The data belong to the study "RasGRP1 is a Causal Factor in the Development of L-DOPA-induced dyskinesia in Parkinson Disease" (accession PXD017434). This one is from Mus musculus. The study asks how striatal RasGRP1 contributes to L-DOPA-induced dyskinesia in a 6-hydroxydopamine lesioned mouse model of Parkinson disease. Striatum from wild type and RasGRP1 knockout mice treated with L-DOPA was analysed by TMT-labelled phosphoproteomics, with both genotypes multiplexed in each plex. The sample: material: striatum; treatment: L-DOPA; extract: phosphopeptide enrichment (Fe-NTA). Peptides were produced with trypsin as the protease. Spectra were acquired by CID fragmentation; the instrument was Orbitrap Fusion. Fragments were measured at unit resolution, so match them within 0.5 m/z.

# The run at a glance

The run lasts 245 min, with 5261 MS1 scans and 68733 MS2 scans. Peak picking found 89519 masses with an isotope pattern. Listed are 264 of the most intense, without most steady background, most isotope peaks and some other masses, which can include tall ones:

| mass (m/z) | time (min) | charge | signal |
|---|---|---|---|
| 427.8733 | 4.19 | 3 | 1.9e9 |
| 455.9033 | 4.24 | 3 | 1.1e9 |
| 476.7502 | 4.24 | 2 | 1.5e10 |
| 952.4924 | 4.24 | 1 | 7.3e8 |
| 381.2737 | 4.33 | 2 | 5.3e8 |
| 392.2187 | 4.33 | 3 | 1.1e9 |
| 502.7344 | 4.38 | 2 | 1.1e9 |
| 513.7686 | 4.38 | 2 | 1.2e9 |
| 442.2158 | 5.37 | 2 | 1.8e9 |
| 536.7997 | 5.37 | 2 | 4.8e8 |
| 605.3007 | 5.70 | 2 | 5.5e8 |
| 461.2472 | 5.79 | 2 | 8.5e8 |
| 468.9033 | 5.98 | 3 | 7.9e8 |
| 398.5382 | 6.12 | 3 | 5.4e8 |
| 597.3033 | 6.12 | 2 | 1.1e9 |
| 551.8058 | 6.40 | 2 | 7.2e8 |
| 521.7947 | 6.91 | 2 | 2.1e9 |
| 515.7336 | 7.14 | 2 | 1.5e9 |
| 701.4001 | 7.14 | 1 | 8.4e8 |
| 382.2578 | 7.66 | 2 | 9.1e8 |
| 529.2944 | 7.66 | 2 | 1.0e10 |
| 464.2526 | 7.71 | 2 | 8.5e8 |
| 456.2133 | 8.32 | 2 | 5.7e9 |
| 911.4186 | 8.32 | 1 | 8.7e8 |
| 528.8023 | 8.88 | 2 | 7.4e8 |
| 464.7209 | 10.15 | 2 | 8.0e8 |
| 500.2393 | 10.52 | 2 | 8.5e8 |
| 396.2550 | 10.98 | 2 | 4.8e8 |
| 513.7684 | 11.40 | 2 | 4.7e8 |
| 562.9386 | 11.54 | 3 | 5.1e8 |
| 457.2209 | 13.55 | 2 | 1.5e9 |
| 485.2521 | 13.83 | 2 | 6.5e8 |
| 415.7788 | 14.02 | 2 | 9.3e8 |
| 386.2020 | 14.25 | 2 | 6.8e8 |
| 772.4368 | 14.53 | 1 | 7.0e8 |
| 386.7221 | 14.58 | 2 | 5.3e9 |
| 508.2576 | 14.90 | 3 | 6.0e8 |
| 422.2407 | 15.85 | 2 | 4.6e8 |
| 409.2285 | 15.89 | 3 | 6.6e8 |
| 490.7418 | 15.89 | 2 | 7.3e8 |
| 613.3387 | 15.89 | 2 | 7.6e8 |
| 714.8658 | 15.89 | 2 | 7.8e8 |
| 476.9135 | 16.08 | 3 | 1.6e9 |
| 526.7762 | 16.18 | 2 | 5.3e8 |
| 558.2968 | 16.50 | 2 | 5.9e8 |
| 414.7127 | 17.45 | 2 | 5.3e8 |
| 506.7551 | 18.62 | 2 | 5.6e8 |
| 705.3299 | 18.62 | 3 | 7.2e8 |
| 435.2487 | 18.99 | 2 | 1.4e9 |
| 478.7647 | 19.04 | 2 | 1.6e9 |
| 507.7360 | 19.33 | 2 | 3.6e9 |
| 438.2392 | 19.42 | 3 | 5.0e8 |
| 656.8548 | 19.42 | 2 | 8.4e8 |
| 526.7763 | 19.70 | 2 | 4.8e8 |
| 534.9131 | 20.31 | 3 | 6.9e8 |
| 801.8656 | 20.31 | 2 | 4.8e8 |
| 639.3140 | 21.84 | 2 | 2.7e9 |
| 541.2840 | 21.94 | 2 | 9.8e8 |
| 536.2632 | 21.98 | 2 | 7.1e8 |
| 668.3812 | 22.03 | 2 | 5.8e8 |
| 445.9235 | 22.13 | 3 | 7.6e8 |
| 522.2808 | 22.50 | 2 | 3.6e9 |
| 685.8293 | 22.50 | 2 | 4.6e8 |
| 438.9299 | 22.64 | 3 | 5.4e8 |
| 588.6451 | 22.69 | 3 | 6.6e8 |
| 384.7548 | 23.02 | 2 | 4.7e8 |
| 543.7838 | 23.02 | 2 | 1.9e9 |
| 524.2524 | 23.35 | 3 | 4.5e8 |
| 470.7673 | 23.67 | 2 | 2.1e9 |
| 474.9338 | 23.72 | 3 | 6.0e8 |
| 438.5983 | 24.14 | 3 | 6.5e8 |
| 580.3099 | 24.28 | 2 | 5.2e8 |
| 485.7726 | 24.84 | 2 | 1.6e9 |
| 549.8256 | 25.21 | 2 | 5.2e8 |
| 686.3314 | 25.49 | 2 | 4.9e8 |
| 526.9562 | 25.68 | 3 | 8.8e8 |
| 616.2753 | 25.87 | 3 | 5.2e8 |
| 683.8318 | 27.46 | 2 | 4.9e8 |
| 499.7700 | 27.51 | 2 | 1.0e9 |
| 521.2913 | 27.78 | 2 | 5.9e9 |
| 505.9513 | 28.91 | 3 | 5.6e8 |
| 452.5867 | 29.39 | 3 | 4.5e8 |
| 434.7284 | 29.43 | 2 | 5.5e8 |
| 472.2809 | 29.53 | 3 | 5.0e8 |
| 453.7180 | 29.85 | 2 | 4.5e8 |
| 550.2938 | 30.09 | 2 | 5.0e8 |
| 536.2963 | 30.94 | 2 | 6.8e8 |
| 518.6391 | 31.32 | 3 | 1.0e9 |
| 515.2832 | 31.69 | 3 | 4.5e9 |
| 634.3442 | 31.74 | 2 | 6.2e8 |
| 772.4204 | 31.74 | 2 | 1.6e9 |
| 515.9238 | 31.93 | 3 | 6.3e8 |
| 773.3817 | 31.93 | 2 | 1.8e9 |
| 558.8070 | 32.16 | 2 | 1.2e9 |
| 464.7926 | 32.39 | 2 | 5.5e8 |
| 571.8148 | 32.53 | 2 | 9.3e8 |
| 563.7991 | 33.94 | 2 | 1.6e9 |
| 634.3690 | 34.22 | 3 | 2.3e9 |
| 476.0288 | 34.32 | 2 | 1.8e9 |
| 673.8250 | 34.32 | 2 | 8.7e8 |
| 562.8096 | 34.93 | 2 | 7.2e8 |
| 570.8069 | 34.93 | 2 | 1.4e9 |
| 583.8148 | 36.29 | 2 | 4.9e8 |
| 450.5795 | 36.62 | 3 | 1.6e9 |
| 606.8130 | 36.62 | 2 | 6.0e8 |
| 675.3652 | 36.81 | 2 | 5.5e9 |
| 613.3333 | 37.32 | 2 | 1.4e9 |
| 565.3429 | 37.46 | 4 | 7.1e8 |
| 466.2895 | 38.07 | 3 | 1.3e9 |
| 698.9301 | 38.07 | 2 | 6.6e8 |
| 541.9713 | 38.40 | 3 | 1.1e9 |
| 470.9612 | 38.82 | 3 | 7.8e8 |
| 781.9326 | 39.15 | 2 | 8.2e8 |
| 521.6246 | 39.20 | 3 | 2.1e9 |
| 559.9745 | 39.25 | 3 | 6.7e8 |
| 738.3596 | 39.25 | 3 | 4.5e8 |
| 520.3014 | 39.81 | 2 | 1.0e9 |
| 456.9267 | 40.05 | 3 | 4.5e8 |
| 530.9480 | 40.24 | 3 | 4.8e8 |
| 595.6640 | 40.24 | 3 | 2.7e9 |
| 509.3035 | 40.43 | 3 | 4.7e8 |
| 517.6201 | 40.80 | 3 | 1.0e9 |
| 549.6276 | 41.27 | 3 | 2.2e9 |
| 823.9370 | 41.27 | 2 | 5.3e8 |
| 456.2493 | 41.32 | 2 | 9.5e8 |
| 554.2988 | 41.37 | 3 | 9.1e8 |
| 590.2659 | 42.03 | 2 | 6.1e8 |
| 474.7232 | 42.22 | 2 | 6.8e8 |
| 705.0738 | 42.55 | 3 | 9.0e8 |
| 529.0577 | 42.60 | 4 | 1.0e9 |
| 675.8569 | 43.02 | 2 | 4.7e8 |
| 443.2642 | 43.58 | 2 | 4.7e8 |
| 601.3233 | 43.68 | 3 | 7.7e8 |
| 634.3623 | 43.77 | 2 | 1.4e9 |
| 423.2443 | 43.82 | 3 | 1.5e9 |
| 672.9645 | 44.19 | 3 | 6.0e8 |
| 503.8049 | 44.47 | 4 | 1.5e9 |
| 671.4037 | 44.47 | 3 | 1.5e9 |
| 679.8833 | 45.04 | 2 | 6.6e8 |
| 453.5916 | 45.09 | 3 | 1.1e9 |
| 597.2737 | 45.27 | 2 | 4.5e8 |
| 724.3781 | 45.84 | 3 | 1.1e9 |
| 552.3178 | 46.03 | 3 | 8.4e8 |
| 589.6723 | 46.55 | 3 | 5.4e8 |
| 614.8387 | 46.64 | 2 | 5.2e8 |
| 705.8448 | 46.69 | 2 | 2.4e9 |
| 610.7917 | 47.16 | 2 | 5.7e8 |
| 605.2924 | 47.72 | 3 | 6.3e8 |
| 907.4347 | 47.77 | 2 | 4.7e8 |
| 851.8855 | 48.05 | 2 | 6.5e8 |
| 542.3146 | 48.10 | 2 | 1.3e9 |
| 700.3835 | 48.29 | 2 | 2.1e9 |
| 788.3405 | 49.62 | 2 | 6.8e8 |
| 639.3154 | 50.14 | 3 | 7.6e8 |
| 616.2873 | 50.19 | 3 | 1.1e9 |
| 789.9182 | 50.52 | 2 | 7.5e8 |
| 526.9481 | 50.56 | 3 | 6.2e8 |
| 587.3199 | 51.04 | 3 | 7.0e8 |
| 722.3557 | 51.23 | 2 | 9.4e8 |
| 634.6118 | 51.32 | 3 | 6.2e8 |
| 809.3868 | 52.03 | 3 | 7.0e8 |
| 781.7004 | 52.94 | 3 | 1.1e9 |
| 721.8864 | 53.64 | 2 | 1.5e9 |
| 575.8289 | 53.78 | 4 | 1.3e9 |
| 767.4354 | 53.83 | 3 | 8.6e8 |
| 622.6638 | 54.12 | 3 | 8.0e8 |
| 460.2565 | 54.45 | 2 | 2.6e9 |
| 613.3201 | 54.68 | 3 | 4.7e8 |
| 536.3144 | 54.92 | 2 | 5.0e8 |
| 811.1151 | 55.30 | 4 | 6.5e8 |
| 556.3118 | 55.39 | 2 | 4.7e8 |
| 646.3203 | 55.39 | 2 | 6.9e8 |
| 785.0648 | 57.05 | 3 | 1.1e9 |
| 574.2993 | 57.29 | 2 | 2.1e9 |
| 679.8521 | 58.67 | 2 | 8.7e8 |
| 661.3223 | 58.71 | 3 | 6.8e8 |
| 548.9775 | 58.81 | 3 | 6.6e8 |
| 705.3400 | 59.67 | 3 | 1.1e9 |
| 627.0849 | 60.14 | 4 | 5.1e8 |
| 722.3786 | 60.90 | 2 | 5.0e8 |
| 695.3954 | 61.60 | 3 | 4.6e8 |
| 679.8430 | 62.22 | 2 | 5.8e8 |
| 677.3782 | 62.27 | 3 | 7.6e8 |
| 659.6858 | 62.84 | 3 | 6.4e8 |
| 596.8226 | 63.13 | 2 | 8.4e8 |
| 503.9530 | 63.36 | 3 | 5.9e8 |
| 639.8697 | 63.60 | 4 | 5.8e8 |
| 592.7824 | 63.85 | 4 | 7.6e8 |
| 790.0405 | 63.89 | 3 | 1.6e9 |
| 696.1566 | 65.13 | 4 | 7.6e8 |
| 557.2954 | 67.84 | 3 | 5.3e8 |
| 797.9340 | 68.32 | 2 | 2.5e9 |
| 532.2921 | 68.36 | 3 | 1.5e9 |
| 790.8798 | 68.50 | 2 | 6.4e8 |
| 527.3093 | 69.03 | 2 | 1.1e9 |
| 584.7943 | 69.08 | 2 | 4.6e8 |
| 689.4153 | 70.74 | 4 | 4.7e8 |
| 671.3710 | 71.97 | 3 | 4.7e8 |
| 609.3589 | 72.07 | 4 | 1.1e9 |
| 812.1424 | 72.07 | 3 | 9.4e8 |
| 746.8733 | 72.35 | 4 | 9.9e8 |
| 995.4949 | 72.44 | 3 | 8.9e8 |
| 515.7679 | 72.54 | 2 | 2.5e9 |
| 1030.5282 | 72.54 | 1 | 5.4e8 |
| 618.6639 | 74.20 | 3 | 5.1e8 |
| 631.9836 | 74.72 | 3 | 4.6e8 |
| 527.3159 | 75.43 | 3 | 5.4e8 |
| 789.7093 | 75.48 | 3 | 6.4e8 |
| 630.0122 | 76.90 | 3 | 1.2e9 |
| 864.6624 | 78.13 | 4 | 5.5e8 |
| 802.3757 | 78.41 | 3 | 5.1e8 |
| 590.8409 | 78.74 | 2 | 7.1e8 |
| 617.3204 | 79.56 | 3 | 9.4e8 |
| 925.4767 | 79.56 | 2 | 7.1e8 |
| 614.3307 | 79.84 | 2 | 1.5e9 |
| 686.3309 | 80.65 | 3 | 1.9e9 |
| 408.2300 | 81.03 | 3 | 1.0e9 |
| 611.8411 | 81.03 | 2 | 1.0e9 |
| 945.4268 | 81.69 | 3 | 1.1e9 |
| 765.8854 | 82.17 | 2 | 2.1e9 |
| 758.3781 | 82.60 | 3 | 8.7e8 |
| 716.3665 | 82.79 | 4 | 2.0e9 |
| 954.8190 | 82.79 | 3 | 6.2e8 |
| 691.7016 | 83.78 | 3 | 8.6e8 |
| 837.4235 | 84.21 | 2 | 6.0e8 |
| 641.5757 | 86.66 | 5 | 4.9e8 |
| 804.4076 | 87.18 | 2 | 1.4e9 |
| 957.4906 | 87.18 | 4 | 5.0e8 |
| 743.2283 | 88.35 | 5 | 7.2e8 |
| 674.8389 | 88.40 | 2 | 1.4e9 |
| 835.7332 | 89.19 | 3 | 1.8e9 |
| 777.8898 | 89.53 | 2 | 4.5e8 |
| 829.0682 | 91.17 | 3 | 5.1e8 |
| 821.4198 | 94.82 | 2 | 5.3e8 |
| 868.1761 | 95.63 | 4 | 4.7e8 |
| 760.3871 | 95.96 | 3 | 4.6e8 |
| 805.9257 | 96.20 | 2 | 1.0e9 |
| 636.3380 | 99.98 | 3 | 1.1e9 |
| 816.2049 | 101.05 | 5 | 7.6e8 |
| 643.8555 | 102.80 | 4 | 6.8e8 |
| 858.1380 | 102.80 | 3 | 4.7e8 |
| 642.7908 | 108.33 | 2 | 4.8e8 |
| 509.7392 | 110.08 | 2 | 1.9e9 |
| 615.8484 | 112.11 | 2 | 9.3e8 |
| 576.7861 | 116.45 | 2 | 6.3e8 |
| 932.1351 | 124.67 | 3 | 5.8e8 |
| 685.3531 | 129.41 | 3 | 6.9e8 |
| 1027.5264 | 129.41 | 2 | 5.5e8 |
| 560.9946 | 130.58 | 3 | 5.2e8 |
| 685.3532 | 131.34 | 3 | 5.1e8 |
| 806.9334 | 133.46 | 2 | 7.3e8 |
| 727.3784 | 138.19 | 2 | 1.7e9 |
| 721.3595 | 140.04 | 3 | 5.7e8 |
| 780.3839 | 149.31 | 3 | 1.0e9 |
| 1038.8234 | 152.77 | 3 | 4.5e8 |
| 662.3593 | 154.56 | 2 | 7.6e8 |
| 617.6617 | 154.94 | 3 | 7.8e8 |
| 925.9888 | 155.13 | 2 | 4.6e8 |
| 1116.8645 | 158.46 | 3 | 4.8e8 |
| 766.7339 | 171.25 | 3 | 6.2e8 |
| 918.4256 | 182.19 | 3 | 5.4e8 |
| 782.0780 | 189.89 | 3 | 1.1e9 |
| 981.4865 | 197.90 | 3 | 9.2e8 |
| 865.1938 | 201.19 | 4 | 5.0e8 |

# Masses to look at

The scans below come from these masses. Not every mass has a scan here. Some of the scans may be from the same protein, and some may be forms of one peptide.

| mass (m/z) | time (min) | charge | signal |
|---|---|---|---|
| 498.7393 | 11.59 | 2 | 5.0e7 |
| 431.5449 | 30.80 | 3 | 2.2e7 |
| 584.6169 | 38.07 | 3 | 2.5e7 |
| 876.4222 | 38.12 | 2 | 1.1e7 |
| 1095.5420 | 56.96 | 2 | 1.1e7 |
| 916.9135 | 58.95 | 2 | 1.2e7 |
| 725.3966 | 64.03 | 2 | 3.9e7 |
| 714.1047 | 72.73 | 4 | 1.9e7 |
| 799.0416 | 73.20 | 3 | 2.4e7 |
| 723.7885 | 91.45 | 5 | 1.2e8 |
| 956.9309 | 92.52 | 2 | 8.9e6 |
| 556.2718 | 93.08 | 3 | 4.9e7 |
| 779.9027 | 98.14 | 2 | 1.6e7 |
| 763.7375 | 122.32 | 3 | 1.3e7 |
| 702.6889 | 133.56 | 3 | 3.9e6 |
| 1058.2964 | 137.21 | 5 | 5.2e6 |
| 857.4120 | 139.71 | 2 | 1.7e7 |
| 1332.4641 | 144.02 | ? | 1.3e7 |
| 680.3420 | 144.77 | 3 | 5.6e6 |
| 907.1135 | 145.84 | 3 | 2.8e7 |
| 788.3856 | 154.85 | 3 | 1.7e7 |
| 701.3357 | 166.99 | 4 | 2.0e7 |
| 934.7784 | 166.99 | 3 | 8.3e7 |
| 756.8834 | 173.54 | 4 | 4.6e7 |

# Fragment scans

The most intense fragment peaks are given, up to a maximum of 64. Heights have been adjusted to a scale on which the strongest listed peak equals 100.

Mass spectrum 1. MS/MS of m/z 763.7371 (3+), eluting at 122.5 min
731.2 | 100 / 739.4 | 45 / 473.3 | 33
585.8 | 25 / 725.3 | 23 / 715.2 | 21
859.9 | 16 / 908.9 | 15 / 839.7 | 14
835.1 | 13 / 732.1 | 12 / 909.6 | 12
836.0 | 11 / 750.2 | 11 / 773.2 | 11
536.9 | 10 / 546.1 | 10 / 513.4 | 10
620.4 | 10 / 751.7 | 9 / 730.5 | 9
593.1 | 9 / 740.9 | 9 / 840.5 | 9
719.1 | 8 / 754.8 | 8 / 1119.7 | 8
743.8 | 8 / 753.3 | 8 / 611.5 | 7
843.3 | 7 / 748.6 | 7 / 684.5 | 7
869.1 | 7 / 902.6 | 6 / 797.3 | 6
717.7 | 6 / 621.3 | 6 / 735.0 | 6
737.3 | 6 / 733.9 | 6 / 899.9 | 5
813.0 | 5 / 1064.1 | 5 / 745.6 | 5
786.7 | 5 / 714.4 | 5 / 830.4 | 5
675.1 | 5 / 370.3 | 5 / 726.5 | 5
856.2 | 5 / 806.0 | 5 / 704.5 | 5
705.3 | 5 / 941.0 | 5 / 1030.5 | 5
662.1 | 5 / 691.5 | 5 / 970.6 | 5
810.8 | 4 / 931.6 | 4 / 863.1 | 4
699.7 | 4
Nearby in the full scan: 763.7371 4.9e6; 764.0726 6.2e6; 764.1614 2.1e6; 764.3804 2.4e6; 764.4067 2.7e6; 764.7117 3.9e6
Call: [TMT6plex]-S[Phospho]VDK[TMT6plex]SDEELQFPK[TMT6plex] (0.95)
Peak annotations:
ion	m/z
y2	473.3
b3-H3PO4	513.4
b6-H3PO4++	536.9
b6++	585.8
y3	620.4
b8++	715.2
y4-H2O	730.5
precursor-H3PO4+++	731.2
y4	748.6
b10-H3PO4++	786.7
b11-H3PO4++	859.9
b11++ or b12-H3PO4++	908.9
y7	1119.7

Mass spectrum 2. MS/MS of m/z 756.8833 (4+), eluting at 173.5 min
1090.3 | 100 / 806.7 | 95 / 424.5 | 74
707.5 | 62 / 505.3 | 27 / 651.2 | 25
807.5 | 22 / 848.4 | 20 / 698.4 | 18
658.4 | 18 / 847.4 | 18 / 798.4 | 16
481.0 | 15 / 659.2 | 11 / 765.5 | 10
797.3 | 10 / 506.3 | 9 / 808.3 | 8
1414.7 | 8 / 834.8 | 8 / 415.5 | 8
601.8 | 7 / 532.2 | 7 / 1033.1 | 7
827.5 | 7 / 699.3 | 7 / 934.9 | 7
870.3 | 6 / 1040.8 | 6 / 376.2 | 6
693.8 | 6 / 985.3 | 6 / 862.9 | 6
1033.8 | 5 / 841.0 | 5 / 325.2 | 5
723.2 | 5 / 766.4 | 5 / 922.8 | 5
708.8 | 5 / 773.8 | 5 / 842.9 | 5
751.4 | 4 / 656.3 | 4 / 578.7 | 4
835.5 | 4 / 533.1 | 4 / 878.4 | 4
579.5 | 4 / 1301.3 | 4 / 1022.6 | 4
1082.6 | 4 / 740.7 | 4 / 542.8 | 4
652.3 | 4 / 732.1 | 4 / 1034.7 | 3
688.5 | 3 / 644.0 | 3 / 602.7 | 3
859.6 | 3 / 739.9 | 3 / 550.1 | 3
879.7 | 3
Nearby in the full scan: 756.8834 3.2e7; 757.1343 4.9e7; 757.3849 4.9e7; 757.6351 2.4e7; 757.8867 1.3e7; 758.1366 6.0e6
Call: [TMT6plex]-GEETAMWISGPGPAPSK[TMT6plex]S[Phospho]TPEK[TMT6plex] (0.20); else [TMT6plex]-ELSPPLEQLIDQMANT[Phospho]VEADGSK[TMT6plex] as its M+1 isotope (0.15); else [TMT6plex]-ELSPPLEQLIDQMANTVEADGS[Phospho]K[TMT6plex] as its M+1 isotope (0.10); else [TMT6plex]-ELS[Phospho]PPLEQLIDQMANTVEADGSK[TMT6plex] as its M+1 isotope (0.05)
Peak annotations for the leading candidate:
ion	m/z
y1	376.2
y2	505.3
y2 M+1	506.3
b14-H2O++	798.4
b6	848.4
y5	870.3

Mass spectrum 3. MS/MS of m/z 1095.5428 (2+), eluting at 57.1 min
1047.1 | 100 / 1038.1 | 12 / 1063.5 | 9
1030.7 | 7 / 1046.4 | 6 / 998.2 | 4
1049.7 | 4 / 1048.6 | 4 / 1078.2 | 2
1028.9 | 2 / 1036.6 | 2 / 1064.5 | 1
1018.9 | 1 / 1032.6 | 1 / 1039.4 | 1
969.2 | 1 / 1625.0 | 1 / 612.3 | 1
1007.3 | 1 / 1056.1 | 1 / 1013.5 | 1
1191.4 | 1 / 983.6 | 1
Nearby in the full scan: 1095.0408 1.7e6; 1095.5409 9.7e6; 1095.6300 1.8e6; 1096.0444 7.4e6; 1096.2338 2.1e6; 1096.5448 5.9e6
Call: [TMT6plex]-VES[Phospho]EESGDEEGK[TMT6plex]K[TMT6plex] (0.30); else [TMT6plex]-VESEES[Phospho]GDEEGK[TMT6plex]K[TMT6plex] (0.30)
Peak annotations for the leading candidate:
ion	m/z
y5-H2O	1030.7
y5	1048.6

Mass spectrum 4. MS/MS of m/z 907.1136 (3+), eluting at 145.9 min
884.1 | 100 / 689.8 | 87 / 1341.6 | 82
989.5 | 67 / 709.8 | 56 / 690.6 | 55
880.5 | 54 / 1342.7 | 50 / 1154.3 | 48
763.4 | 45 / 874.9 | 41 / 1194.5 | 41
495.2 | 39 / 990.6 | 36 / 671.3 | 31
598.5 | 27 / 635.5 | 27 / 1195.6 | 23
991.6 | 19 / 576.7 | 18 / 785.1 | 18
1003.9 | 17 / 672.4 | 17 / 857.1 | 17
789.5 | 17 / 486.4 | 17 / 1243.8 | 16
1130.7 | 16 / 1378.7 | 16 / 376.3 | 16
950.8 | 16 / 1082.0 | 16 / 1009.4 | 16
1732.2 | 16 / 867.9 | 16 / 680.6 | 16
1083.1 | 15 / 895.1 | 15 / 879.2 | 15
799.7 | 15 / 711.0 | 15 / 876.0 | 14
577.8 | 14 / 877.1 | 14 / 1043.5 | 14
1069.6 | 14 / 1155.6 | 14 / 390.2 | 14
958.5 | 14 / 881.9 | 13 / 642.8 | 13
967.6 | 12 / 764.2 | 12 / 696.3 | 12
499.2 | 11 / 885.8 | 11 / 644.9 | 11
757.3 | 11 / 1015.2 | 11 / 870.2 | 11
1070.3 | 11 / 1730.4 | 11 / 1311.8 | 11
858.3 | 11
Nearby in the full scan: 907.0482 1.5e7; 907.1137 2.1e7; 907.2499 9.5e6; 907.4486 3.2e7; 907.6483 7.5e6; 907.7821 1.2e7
Call: [TMT6plex]-TVS[Phospho]VPSEGQFPEYPQEGTTK[TMT6plex] (0.90)
Peak annotations:
ion	m/z
y1	376.3
y4	635.5
b10++	671.3
y10++	689.8
b4	696.3
b11-H2O++	711.0
y11++	763.4
b13-H2O++	857.1
precursor-H3PO4+++	874.9
b6	880.5
y7	989.5
y7 M+1	990.6
b7	1009.4
b9	1194.5
b9 M+1	1195.6
b10	1341.6
b10 M+1	1342.7
y10	1378.7

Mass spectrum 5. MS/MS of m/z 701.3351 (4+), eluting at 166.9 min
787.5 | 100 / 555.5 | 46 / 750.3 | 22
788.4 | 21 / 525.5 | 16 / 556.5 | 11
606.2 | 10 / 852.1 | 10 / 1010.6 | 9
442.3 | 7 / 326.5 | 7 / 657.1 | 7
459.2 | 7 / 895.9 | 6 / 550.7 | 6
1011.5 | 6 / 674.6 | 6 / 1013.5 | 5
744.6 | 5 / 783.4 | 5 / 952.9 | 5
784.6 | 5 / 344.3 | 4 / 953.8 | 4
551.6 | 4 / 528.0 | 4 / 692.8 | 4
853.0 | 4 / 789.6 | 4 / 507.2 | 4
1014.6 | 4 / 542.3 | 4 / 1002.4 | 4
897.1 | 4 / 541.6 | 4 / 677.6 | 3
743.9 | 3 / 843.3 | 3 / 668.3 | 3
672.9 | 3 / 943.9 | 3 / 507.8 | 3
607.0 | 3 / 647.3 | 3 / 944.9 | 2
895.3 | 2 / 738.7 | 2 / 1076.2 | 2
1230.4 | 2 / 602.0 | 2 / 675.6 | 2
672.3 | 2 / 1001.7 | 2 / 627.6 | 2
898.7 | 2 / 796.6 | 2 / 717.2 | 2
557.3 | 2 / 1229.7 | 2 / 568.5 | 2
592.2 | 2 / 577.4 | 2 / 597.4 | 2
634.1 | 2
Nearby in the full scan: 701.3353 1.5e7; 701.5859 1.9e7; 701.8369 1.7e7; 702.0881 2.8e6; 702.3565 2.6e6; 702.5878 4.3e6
Call: [TMT6plex]-LVLPMDDSEPALNS[Phospho]LDDTRHSPA (0.55); else [TMT6plex]-LVLPMDDSEPALNSLDDTRHS[Phospho]PA (0.40)
Peak annotations for the leading candidate:
ion	m/z
b2	442.3
y14+++	525.5
b3	555.5
b3 M+1	556.5
y6	668.3
y20+++	750.3
y14++	787.5
y15++	852.1
y16++	895.3
b6	898.7
b16++ or y18++	1010.6
b7	1013.5
b7 M+1	1014.6
b9	1229.7
y22++	1230.4

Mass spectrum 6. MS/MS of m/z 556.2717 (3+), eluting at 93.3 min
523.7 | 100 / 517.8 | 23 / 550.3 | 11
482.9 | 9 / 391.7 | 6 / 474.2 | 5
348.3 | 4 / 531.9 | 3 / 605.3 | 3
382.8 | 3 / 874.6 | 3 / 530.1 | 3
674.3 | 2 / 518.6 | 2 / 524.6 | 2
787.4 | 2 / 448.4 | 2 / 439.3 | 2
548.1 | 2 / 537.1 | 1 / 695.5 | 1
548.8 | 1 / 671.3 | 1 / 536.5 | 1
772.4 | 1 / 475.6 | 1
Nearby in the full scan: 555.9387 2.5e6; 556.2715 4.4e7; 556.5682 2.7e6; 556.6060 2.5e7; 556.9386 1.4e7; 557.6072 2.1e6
Call: [TMT6plex]-SIQHSIS[Phospho]MPAMR (0.80); else [TMT6plex]-SIQHS[Phospho]ISMPAMR (0.10)
Peak annotations for the leading candidate:
ion	m/z
b4++	348.3
b5++	391.7
b6++	448.4
y4	474.2
b7-H3PO4++	482.9
precursor-H3PO4+++	523.7
b7++	531.9
precursor-H2O+++	550.3
y5	605.3
y6-H3PO4	674.3
y6	772.4
y7-H3PO4	787.4
y8-H3PO4	874.6

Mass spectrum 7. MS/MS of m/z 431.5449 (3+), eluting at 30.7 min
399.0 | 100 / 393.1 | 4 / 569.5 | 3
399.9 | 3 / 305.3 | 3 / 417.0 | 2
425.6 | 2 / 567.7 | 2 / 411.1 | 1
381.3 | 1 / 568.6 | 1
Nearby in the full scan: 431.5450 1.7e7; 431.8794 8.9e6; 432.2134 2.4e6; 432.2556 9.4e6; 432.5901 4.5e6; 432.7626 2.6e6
Call: [TMT6plex]-SAS[Phospho]EPSLHR (0.45); else [TMT6plex]-S[Phospho]ASEPSLHR (0.30); else [TMT6plex]-SASEPS[Phospho]LHR (0.15)
Peak annotations for the leading candidate:
ion	m/z
y5++	305.3
precursor-H3PO4+++	399.0

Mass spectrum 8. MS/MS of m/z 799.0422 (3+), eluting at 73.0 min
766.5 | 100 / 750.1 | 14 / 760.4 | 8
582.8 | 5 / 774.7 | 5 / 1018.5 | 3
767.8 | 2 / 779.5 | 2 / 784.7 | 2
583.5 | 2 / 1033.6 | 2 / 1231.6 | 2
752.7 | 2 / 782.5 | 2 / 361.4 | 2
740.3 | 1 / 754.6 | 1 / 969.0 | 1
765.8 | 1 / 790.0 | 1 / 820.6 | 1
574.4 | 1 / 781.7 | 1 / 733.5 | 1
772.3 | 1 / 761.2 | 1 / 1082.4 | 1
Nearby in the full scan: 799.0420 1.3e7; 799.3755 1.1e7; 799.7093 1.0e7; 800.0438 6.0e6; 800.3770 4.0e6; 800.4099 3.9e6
Call: [TMT6plex]-SK[TMT6plex]S[Phospho]C[Carbamidomethyl]DDGLNTFRDEGR (0.50); else [TMT6plex]-S[Phospho]K[TMT6plex]SC[Carbamidomethyl]DDGLNTFRDEGR (0.40)
Peak annotations for the leading candidate:
ion	m/z
y10++	582.8
b10-H3PO4++	760.4
precursor-H3PO4+++	766.5
y6	779.5

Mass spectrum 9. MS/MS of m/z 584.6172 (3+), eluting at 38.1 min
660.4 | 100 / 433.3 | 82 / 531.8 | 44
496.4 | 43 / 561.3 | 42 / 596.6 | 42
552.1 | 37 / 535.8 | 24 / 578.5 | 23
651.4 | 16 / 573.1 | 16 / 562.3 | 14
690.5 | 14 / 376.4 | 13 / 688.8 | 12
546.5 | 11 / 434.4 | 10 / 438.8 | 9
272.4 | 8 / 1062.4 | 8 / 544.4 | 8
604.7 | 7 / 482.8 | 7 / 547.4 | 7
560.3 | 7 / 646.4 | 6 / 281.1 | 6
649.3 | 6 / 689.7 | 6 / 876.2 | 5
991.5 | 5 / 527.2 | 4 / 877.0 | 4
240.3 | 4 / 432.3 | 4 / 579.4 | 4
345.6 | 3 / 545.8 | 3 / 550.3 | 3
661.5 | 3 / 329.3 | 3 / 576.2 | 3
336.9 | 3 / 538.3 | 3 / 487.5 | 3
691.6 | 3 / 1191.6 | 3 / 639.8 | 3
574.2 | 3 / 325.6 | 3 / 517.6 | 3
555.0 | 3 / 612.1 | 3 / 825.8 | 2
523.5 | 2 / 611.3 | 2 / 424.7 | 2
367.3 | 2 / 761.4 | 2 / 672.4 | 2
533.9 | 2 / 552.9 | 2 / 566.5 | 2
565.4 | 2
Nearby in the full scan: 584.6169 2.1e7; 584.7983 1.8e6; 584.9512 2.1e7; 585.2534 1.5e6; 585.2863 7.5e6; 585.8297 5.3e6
Call: [TMT6plex]-HNS[Phospho]VEDAEQGK[TMT6plex] (0.99)
Peak annotations:
ion	m/z
b1	367.3
y1	376.4
y2	433.3
y2 M+1	434.4
b5++ or y6++	438.8
b7-H3PO4++	482.8
b6++	496.4
b7++	531.8
b3-H3PO4	550.3
precursor-H3PO4+++	552.1
y3	561.3
y3 M+1	562.3
b8++	596.6
b9-H3PO4++	611.3
b10-H3PO4++	639.8
b4-H3PO4	649.3
b9-H2O++	651.4
b9++	660.4
y4-H2O	672.4
b10++	688.8
y4	690.5
y4 M+1	691.6
y5	761.4
b6	991.5
b7	1062.4
b8	1191.6

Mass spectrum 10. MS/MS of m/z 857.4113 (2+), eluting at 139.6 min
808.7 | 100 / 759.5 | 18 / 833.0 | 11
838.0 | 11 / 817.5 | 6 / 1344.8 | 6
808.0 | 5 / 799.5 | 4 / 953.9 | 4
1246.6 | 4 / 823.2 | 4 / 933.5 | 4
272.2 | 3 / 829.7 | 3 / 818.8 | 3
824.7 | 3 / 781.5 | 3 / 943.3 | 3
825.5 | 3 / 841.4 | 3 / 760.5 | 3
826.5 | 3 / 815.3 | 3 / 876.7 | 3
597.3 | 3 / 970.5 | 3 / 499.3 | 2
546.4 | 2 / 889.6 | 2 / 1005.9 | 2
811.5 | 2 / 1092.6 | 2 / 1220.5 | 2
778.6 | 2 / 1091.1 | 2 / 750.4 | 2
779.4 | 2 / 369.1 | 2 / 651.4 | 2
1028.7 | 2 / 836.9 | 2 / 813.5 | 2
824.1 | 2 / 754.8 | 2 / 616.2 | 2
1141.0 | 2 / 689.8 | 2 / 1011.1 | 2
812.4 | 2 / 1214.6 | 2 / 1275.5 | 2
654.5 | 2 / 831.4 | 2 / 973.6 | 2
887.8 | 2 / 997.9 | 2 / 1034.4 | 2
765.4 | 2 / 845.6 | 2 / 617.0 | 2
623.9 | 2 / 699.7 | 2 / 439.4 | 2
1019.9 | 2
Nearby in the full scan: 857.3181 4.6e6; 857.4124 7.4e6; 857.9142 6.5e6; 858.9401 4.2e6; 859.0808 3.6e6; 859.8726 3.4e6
Call: [TMT6plex]-S[Phospho]AEALGPGALVS[Phospho]PR (0.99)
Peak annotations:
ion	m/z
y2	272.2
a1	369.1
b3-H3PO4	499.3
b3	597.3
y5	651.4
y8-H3PO4	778.6
b5	781.5
precursor-H3PO4++	808.7
y9	933.5
y12	1246.6
b12-H3PO4	1344.8

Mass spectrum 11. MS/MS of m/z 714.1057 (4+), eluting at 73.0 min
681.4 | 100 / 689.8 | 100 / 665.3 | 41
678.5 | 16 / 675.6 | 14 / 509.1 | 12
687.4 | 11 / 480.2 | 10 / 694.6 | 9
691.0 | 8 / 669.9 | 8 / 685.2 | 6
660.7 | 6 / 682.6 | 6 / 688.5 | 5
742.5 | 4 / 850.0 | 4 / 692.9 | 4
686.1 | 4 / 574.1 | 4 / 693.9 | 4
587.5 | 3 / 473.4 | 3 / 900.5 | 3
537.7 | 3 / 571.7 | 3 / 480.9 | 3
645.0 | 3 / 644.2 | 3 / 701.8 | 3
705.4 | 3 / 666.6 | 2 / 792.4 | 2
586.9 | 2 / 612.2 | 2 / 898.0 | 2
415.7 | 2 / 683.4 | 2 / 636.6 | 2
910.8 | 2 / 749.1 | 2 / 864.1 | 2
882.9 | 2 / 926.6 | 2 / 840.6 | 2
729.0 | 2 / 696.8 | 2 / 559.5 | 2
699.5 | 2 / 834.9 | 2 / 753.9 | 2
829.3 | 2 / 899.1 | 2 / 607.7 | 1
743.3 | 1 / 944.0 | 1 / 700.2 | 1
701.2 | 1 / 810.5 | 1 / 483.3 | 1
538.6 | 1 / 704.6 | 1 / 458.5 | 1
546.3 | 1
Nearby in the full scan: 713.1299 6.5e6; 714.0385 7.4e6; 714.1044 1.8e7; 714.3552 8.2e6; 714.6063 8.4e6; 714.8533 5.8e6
Call: no reliable match

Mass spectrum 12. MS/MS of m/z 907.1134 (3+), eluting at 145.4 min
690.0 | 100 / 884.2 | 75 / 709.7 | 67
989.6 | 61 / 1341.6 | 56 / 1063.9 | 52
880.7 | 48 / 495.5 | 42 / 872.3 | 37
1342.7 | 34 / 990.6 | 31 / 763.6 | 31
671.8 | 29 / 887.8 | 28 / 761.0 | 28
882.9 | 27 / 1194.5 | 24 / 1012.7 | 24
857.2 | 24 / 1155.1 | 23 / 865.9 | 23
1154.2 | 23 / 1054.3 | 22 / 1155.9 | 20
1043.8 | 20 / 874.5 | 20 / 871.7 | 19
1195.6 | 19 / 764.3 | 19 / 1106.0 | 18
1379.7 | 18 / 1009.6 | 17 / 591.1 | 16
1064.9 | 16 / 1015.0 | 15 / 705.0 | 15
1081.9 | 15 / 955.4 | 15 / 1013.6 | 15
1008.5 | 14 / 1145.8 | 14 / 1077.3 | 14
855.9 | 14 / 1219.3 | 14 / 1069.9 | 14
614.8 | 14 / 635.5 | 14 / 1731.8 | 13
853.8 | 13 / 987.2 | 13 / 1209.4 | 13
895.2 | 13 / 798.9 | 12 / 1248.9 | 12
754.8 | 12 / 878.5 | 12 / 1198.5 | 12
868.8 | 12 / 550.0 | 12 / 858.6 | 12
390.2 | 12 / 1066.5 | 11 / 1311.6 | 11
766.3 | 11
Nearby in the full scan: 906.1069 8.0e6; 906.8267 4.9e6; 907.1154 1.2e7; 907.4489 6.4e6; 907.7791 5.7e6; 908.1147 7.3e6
Same precursor as scan 4. Recurring here: scan 4's b7, b9, b10, b10++, y4, y7, y10++ and y11++.
Call: [TMT6plex]-TVS[Phospho]VPSEGQFPEYPQEGTTK[TMT6plex] (0.75); else [TMT6plex]-TVSVPS[Phospho]EGQFPEYPQEGTTK[TMT6plex] (0.20); else [TMT6plex]-T[Phospho]VSVPSEGQFPEYPQEGTTK[TMT6plex] (0.05)
Peak annotations for the leading candidate:
ion	m/z
y7++	495.5
y4	635.5
b10++	671.8
y10++	690.0
y11++	763.6
y5	764.3
y13++	855.9
b13-H2O++	857.2
b13++ or b14-H3PO4++	865.9
b6	880.7
y7	989.6
y7 M+1	990.6
b7	1009.6
y16++	1012.7
b8	1066.5
y18++	1145.8
b9	1194.5
b9 M+1	1195.6
b10	1341.6
b10 M+1	1342.7

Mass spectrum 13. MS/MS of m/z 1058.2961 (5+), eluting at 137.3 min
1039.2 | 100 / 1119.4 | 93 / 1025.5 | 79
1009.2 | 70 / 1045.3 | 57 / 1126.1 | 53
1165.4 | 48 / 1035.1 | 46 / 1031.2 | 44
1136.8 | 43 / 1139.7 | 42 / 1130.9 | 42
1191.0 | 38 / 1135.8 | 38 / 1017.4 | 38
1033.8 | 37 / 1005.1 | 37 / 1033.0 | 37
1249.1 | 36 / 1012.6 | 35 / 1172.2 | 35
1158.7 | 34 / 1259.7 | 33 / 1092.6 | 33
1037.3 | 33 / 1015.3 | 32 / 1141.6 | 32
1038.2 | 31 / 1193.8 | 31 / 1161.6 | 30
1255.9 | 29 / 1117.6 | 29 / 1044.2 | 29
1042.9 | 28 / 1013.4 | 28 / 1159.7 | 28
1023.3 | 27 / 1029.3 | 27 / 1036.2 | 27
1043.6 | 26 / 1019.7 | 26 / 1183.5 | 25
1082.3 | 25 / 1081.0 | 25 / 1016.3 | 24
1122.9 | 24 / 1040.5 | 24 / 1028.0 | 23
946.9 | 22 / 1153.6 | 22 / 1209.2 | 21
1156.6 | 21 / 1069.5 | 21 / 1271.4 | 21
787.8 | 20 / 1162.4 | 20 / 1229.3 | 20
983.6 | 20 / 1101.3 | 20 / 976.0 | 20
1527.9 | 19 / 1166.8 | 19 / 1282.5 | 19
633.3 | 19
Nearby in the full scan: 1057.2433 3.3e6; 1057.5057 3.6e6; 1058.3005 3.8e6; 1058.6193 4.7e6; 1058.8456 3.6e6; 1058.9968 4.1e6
Call: no peptide assigned

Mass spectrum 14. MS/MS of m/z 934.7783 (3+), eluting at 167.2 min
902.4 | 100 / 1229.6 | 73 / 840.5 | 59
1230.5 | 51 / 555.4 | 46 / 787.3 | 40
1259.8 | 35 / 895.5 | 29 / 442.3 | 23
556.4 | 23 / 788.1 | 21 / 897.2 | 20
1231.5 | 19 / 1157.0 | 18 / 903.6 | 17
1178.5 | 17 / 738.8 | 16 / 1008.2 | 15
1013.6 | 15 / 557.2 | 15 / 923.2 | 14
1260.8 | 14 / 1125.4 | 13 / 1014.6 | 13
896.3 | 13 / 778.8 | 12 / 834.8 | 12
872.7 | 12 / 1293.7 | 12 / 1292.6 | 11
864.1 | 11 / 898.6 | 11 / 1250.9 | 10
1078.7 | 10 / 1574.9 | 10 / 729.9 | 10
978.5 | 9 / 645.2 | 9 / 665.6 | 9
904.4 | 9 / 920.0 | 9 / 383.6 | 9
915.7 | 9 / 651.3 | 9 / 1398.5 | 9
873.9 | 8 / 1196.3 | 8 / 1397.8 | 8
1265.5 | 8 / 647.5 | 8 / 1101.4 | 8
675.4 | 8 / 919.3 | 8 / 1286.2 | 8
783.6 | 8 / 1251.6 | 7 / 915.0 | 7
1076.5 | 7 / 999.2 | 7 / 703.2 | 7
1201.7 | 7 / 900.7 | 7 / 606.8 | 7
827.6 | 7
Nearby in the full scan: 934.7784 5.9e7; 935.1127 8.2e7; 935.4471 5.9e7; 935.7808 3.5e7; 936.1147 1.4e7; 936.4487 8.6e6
Call: [TMT6plex]-LVLPMDDSEPALNSLDDTRHS[Phospho]PA (0.80); else [TMT6plex]-LVLPMDDSEPALNSLDDT[Phospho]RHSPA (0.10); else [TMT6plex]-LVLPMDDSEPALNS[Phospho]LDDTRHSPA (0.10)
Peak annotations for the leading candidate:
ion	m/z
b2	442.3
b3	555.4
b3 M+1	556.4
y12++	703.2
y13-H2O++	729.9
b5	783.6
y14++	787.3
b21-H3PO4+++	840.5
b21+++ or b22-H3PO4+++	872.7
y16++	895.5
b6	898.6
precursor-H3PO4+++	902.4
b7	1013.6
b18++	1078.7
b19++	1157.0
y10	1178.5
a9	1201.7
b9	1229.6
b21-H3PO4++	1259.8
y11	1292.6
b11	1397.8

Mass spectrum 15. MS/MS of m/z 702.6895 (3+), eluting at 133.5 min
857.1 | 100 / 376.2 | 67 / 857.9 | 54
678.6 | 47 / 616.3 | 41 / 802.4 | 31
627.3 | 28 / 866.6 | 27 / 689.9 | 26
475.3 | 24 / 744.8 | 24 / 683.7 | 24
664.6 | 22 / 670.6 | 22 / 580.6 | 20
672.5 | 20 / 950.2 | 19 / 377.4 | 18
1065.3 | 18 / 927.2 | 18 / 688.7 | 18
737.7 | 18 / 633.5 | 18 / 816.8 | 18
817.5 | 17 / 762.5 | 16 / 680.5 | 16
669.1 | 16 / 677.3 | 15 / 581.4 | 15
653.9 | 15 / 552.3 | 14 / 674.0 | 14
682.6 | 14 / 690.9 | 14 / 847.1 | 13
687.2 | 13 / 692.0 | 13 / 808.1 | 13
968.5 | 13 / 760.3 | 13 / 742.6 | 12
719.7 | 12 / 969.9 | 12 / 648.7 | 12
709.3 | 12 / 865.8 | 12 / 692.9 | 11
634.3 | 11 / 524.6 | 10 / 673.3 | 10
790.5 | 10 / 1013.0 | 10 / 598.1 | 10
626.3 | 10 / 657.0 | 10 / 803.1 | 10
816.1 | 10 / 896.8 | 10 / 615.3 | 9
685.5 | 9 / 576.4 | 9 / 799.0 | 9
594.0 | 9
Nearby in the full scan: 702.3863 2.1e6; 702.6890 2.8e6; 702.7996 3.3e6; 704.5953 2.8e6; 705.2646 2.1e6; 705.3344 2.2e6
Call: [TMT6plex]-SWSSS[Phospho]TTAGGLEGTVK[TMT6plex] (0.35); else [TMT6plex]-SWSSST[Phospho]TAGGLEGTVK[TMT6plex] (0.20); else [TMT6plex]-SWSS[Phospho]STTAGGLEGTVK[TMT6plex] (0.15); else [TMT6plex]-SWS[Phospho]SSTTAGGLEGTVK[TMT6plex] (0.10)
Peak annotations for the leading candidate:
ion	m/z
y1	376.2
y1 M+1	377.4
y2	475.3
y3	576.4
b10++	616.3
y4	633.5
b4	677.3
y5	762.5
y14++	802.4
b15-H2O++	857.1
b15++	865.8

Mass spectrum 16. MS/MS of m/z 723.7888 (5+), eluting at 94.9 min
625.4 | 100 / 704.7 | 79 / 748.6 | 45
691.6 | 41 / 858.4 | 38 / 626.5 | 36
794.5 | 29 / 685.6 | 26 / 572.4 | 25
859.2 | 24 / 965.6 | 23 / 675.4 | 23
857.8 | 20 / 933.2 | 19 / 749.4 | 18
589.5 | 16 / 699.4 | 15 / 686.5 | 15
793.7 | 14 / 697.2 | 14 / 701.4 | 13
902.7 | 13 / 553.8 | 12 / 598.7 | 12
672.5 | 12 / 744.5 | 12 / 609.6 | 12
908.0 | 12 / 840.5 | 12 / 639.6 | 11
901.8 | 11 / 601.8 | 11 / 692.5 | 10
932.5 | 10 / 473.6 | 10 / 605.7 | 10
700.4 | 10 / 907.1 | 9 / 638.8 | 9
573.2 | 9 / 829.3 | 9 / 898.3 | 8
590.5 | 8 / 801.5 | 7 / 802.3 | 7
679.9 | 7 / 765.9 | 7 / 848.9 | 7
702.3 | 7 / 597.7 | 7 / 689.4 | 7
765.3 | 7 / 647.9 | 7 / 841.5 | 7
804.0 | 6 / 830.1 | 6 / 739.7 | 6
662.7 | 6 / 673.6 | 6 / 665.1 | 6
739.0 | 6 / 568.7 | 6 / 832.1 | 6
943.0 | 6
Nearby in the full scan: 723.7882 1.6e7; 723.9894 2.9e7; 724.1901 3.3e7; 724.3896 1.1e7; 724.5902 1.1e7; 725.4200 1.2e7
Call: [TMT6plex]-GGAPLPPS[Phospho]GSK[TMT6plex]DQAVGAGGEFGGHDK[TMT6plex]PK[TMT6plex] (0.55); else [TMT6plex]-GGAPLPPSGS[Phospho]K[TMT6plex]DQAVGAGGEFGGHDK[TMT6plex]PK[TMT6plex] (0.40)
Peak annotations for the leading candidate:
ion	m/z
b5	625.4
b5 M+1	626.5
b11++	744.5
b7-H2O	801.5
y15++	943.0

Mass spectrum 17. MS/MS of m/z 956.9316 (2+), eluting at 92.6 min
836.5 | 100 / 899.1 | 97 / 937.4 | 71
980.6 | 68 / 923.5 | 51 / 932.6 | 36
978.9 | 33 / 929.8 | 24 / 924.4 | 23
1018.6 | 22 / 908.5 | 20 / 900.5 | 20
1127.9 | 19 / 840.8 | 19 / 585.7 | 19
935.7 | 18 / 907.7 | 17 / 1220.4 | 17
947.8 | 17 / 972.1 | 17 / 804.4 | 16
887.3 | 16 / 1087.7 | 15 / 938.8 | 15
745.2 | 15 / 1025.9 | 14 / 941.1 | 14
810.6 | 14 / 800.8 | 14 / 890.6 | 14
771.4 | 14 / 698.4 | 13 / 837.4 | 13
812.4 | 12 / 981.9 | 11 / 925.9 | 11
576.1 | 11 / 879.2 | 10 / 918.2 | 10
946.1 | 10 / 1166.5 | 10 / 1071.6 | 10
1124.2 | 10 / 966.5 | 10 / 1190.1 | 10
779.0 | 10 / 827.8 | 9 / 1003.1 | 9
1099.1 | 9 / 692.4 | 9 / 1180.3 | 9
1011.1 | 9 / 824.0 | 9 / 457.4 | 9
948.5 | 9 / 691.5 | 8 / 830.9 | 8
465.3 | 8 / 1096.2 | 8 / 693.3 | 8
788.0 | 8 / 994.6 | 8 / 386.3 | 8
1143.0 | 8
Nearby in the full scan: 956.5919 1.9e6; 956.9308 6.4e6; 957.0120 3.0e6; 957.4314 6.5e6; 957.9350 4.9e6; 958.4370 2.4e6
Call: [Acetyl]-AQPSS[Phospho]PGGEGPQLGAAGGPR (0.80); else [Acetyl]-AQPS[Phospho]SPGGEGPQLGAAGGPR (0.15)
Peak annotations for the leading candidate:
ion	m/z
y4	386.3
y5	457.4
b5-NH3	576.1
y8	698.4
b8	804.4
y18++	836.5
y19++	900.5
y10	923.5
y10 M+1	924.4
y11	980.6
y13	1166.5

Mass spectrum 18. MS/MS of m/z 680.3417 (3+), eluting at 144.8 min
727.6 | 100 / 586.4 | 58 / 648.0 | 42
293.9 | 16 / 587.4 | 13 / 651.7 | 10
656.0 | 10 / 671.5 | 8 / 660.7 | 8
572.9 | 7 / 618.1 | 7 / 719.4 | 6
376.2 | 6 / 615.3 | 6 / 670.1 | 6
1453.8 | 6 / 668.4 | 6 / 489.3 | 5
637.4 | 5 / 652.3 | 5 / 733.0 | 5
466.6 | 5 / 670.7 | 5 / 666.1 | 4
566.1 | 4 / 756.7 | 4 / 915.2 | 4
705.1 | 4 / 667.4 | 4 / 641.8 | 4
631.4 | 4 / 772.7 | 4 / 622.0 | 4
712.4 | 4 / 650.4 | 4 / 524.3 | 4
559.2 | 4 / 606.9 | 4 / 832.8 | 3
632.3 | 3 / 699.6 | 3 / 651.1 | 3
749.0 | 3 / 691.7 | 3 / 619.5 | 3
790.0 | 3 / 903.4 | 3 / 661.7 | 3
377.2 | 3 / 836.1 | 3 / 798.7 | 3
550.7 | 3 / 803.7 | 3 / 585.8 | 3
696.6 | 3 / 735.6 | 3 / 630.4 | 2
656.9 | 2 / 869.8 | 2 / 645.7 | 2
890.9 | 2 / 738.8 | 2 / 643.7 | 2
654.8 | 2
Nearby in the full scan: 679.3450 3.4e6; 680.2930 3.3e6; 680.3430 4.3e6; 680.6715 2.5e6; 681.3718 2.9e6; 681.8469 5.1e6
Call: [TMT6plex]-GPS[Phospho]PASC[Carbamidomethyl]MDQLPIK[TMT6plex] (0.70); else [TMT6plex]-GPSPAS[Phospho]C[Carbamidomethyl]MDQLPIK[TMT6plex] (0.05)
Peak annotations for the leading candidate:
ion	m/z
y3++	293.9
y1	376.2
y2	489.3
y3	586.4
y3 M+1	587.4
b9++	606.9
b4-H2O	630.4
precursor-H3PO4+++	648.0
y9-H2O++	651.7
y9++	660.7
b10++	670.7
y10++	696.6
y4	699.6
b5	719.4
b11++	727.6
b11	1453.8

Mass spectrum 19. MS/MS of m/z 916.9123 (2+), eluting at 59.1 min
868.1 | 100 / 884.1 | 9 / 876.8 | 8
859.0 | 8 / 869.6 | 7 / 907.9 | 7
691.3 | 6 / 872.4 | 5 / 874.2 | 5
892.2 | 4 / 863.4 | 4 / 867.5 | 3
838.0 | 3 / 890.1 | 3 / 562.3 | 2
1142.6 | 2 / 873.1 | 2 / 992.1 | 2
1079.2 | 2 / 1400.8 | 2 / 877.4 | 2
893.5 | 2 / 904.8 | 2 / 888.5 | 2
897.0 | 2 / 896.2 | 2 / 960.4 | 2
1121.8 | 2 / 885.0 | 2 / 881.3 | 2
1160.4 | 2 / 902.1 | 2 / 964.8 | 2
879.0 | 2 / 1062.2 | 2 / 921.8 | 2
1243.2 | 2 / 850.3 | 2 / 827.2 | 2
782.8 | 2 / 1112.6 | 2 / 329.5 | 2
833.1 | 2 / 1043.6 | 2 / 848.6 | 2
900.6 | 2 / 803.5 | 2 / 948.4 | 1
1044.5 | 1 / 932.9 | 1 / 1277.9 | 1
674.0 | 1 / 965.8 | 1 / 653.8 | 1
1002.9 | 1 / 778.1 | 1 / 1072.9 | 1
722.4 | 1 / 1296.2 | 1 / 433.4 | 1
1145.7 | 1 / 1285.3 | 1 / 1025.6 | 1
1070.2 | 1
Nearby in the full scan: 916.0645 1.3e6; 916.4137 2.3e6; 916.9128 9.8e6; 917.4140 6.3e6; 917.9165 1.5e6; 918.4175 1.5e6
Call: [TMT6plex]-VESEES[Phospho]GDEEGK[TMT6plex] (0.95)
Peak annotations:
ion	m/z
y3	562.3
y4	691.3
y6	863.4
precursor-H3PO4++	868.1
b6-H3PO4	872.4
precursor-H2O++	907.9
b8-H3PO4	1044.5

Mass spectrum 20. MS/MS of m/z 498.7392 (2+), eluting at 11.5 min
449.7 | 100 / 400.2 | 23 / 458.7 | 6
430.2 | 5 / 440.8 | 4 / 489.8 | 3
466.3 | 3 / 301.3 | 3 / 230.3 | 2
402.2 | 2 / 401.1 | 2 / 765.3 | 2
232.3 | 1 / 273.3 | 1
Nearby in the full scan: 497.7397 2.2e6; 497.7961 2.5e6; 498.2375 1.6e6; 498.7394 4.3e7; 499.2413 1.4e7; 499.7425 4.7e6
Call: [TMT6plex]-AES[Phospho]PAGR (0.98)
Peak annotations:
ion	m/z
b1	301.3
y4	400.2
y4 M+1	401.1
a2	402.2
b2	430.2
precursor-H3PO4++	449.7
precursor-H2O++	489.8
b5	765.3

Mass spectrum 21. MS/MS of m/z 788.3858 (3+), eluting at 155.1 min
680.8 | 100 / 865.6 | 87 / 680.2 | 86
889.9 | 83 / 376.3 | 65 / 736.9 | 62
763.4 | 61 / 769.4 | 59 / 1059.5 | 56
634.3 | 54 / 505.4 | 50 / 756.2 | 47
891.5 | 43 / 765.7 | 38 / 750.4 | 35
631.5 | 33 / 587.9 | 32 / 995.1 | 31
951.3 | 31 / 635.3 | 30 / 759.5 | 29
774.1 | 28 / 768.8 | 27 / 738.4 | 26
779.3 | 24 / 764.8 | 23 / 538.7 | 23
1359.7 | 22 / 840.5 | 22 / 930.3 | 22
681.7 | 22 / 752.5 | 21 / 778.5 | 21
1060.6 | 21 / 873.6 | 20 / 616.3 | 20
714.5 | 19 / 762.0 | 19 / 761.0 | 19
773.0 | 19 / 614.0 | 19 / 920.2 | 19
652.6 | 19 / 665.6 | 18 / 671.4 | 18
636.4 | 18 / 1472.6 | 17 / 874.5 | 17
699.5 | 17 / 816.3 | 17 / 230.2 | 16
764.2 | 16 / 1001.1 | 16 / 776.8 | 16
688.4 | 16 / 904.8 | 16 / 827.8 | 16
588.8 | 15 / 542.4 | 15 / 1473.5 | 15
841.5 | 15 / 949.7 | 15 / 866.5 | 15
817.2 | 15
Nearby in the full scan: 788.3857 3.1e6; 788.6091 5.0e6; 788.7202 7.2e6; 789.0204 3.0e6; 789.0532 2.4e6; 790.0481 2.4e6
Call: [TMT6plex]-SYSS[Phospho]PDITQALQEEEK[TMT6plex] (0.65); else [TMT6plex]-SYS[Phospho]SPDITQALQEEEK[TMT6plex] (0.25); else [TMT6plex]-S[Phospho]YSSPDITQALQEEEK[TMT6plex] (0.05)
Peak annotations for the leading candidate:
ion	m/z
y1	376.3
y2	505.4
y3-H2O	616.3
b10-H3PO4++	631.5
y3	634.3
b10-H2O++	671.4
b10++	680.2
b11++	736.9
precursor-H3PO4+++	756.2
y4	763.4
y4 M+1	764.2
b13-H3PO4++	816.3
b13++	865.6
y5	891.5
b14++	930.3
b7	1059.5
b7 M+1	1060.6
b10	1359.7
b11	1472.6
b11 M+1	1473.5

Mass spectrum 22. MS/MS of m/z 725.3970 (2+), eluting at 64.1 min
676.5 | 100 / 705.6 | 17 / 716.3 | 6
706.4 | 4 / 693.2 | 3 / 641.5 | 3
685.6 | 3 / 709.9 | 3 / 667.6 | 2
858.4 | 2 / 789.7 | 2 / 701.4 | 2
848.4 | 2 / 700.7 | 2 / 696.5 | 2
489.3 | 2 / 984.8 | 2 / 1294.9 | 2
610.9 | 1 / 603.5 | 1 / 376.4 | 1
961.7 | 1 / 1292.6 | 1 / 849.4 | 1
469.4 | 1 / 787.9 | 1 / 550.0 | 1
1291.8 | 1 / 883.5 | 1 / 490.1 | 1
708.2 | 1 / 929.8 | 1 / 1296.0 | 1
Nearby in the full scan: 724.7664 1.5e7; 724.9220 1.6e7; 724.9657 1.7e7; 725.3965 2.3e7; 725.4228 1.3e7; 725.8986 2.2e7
Call: none found

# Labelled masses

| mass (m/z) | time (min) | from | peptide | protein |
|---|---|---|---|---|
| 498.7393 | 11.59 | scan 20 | [TMT6plex]-AES[Phospho]PAGR | Acin1 |
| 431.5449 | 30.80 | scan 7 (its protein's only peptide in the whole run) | [TMT6plex]-SAS[Phospho]EPSLHR (site uncertain) | Araf (or a close relative) (rests on one peptide) |
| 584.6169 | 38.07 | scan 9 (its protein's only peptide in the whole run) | [TMT6plex]-HNS[Phospho]VEDAEQGK[TMT6plex] | Kctd4 (rests on one peptide) |
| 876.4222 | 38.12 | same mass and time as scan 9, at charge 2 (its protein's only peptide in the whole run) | [TMT6plex]-HNS[Phospho]VEDAEQGK[TMT6plex] | Kctd4 (rests on one peptide) |
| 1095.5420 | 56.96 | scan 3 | [TMT6plex]-VES[Phospho]EESGDEEGK[TMT6plex]K[TMT6plex] (only a guess) | Ppp1r7, if the peptide is right |
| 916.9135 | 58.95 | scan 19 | [TMT6plex]-VESEES[Phospho]GDEEGK[TMT6plex] | Ppp1r7 |
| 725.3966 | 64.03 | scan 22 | unknown | - |
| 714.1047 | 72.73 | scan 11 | unknown | - |
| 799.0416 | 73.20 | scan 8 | [TMT6plex]-SK[TMT6plex]S[Phospho]C[Carbamidomethyl]DDGLNTFRDEGR (site uncertain) | Arhgap23 |
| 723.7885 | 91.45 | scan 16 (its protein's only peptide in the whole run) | [TMT6plex]-GGAPLPPS[Phospho]GSK[TMT6plex]DQAVGAGGEFGGHDK[TMT6plex]PK[TMT6plex] (site uncertain) | Slc32a1 (rests on one peptide) |
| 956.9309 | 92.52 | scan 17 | [Acetyl]-AQPSS[Phospho]PGGEGPQLGAAGGPR (site uncertain) | Spire1 |
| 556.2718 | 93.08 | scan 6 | [TMT6plex]-SIQHSIS[Phospho]MPAMR (site uncertain) | Tpd52 |
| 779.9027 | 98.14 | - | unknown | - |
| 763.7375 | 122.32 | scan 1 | [TMT6plex]-S[Phospho]VDK[TMT6plex]SDEELQFPK[TMT6plex] | Spire1 |
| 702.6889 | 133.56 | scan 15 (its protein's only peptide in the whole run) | [TMT6plex]-SWSSS[Phospho]TTAGGLEGTVK[TMT6plex] (site uncertain) | Clip4 (rests on one peptide) |
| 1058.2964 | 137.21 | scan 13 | unknown | - |
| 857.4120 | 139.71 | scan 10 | [TMT6plex]-S[Phospho]AEALGPGALVS[Phospho]PR | Arhgap23 |
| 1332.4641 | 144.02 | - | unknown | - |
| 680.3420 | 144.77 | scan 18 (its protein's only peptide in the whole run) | [TMT6plex]-GPS[Phospho]PASC[Carbamidomethyl]MDQLPIK[TMT6plex] (uncertain) | Syt11, if the peptide is right (rests on one peptide) |
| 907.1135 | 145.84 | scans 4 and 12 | [TMT6plex]-TVS[Phospho]VPSEGQFPEYPQEGTTK[TMT6plex] | Rasal2 |
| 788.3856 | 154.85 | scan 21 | [TMT6plex]-SYSS[Phospho]PDITQALQEEEK[TMT6plex] (site uncertain) | Usp8 |
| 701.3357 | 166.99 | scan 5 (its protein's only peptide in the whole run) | [TMT6plex]-LVLPMDDSEPALNS[Phospho]LDDTRHSPA (site uncertain) | Slc9a6 (rests on one peptide) |
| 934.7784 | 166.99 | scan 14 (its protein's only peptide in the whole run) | [TMT6plex]-LVLPMDDSEPALNSLDDTRHS[Phospho]PA (site uncertain) | Slc9a6 (rests on one peptide) |
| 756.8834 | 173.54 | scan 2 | [TMT6plex]-GEETAMWISGPGPAPSK[TMT6plex]S[Phospho]TPEK[TMT6plex] (only a guess) | Pde10a, if the peptide is right |

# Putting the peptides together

- Scans 1 and 17: 2 peptides of Spire type actin nucleation factor 1 (Spire1, A0A5H1ZRL1). These scans cover residues 2-21 and 665-677 of its 743 residues.
- Scans 8 and 10: 2 peptides of Rho GTPase-activating protein 23 (Arhgap23, Q69ZH9). These scans cover residues 361-374 and 617-632 of its 1483 residues.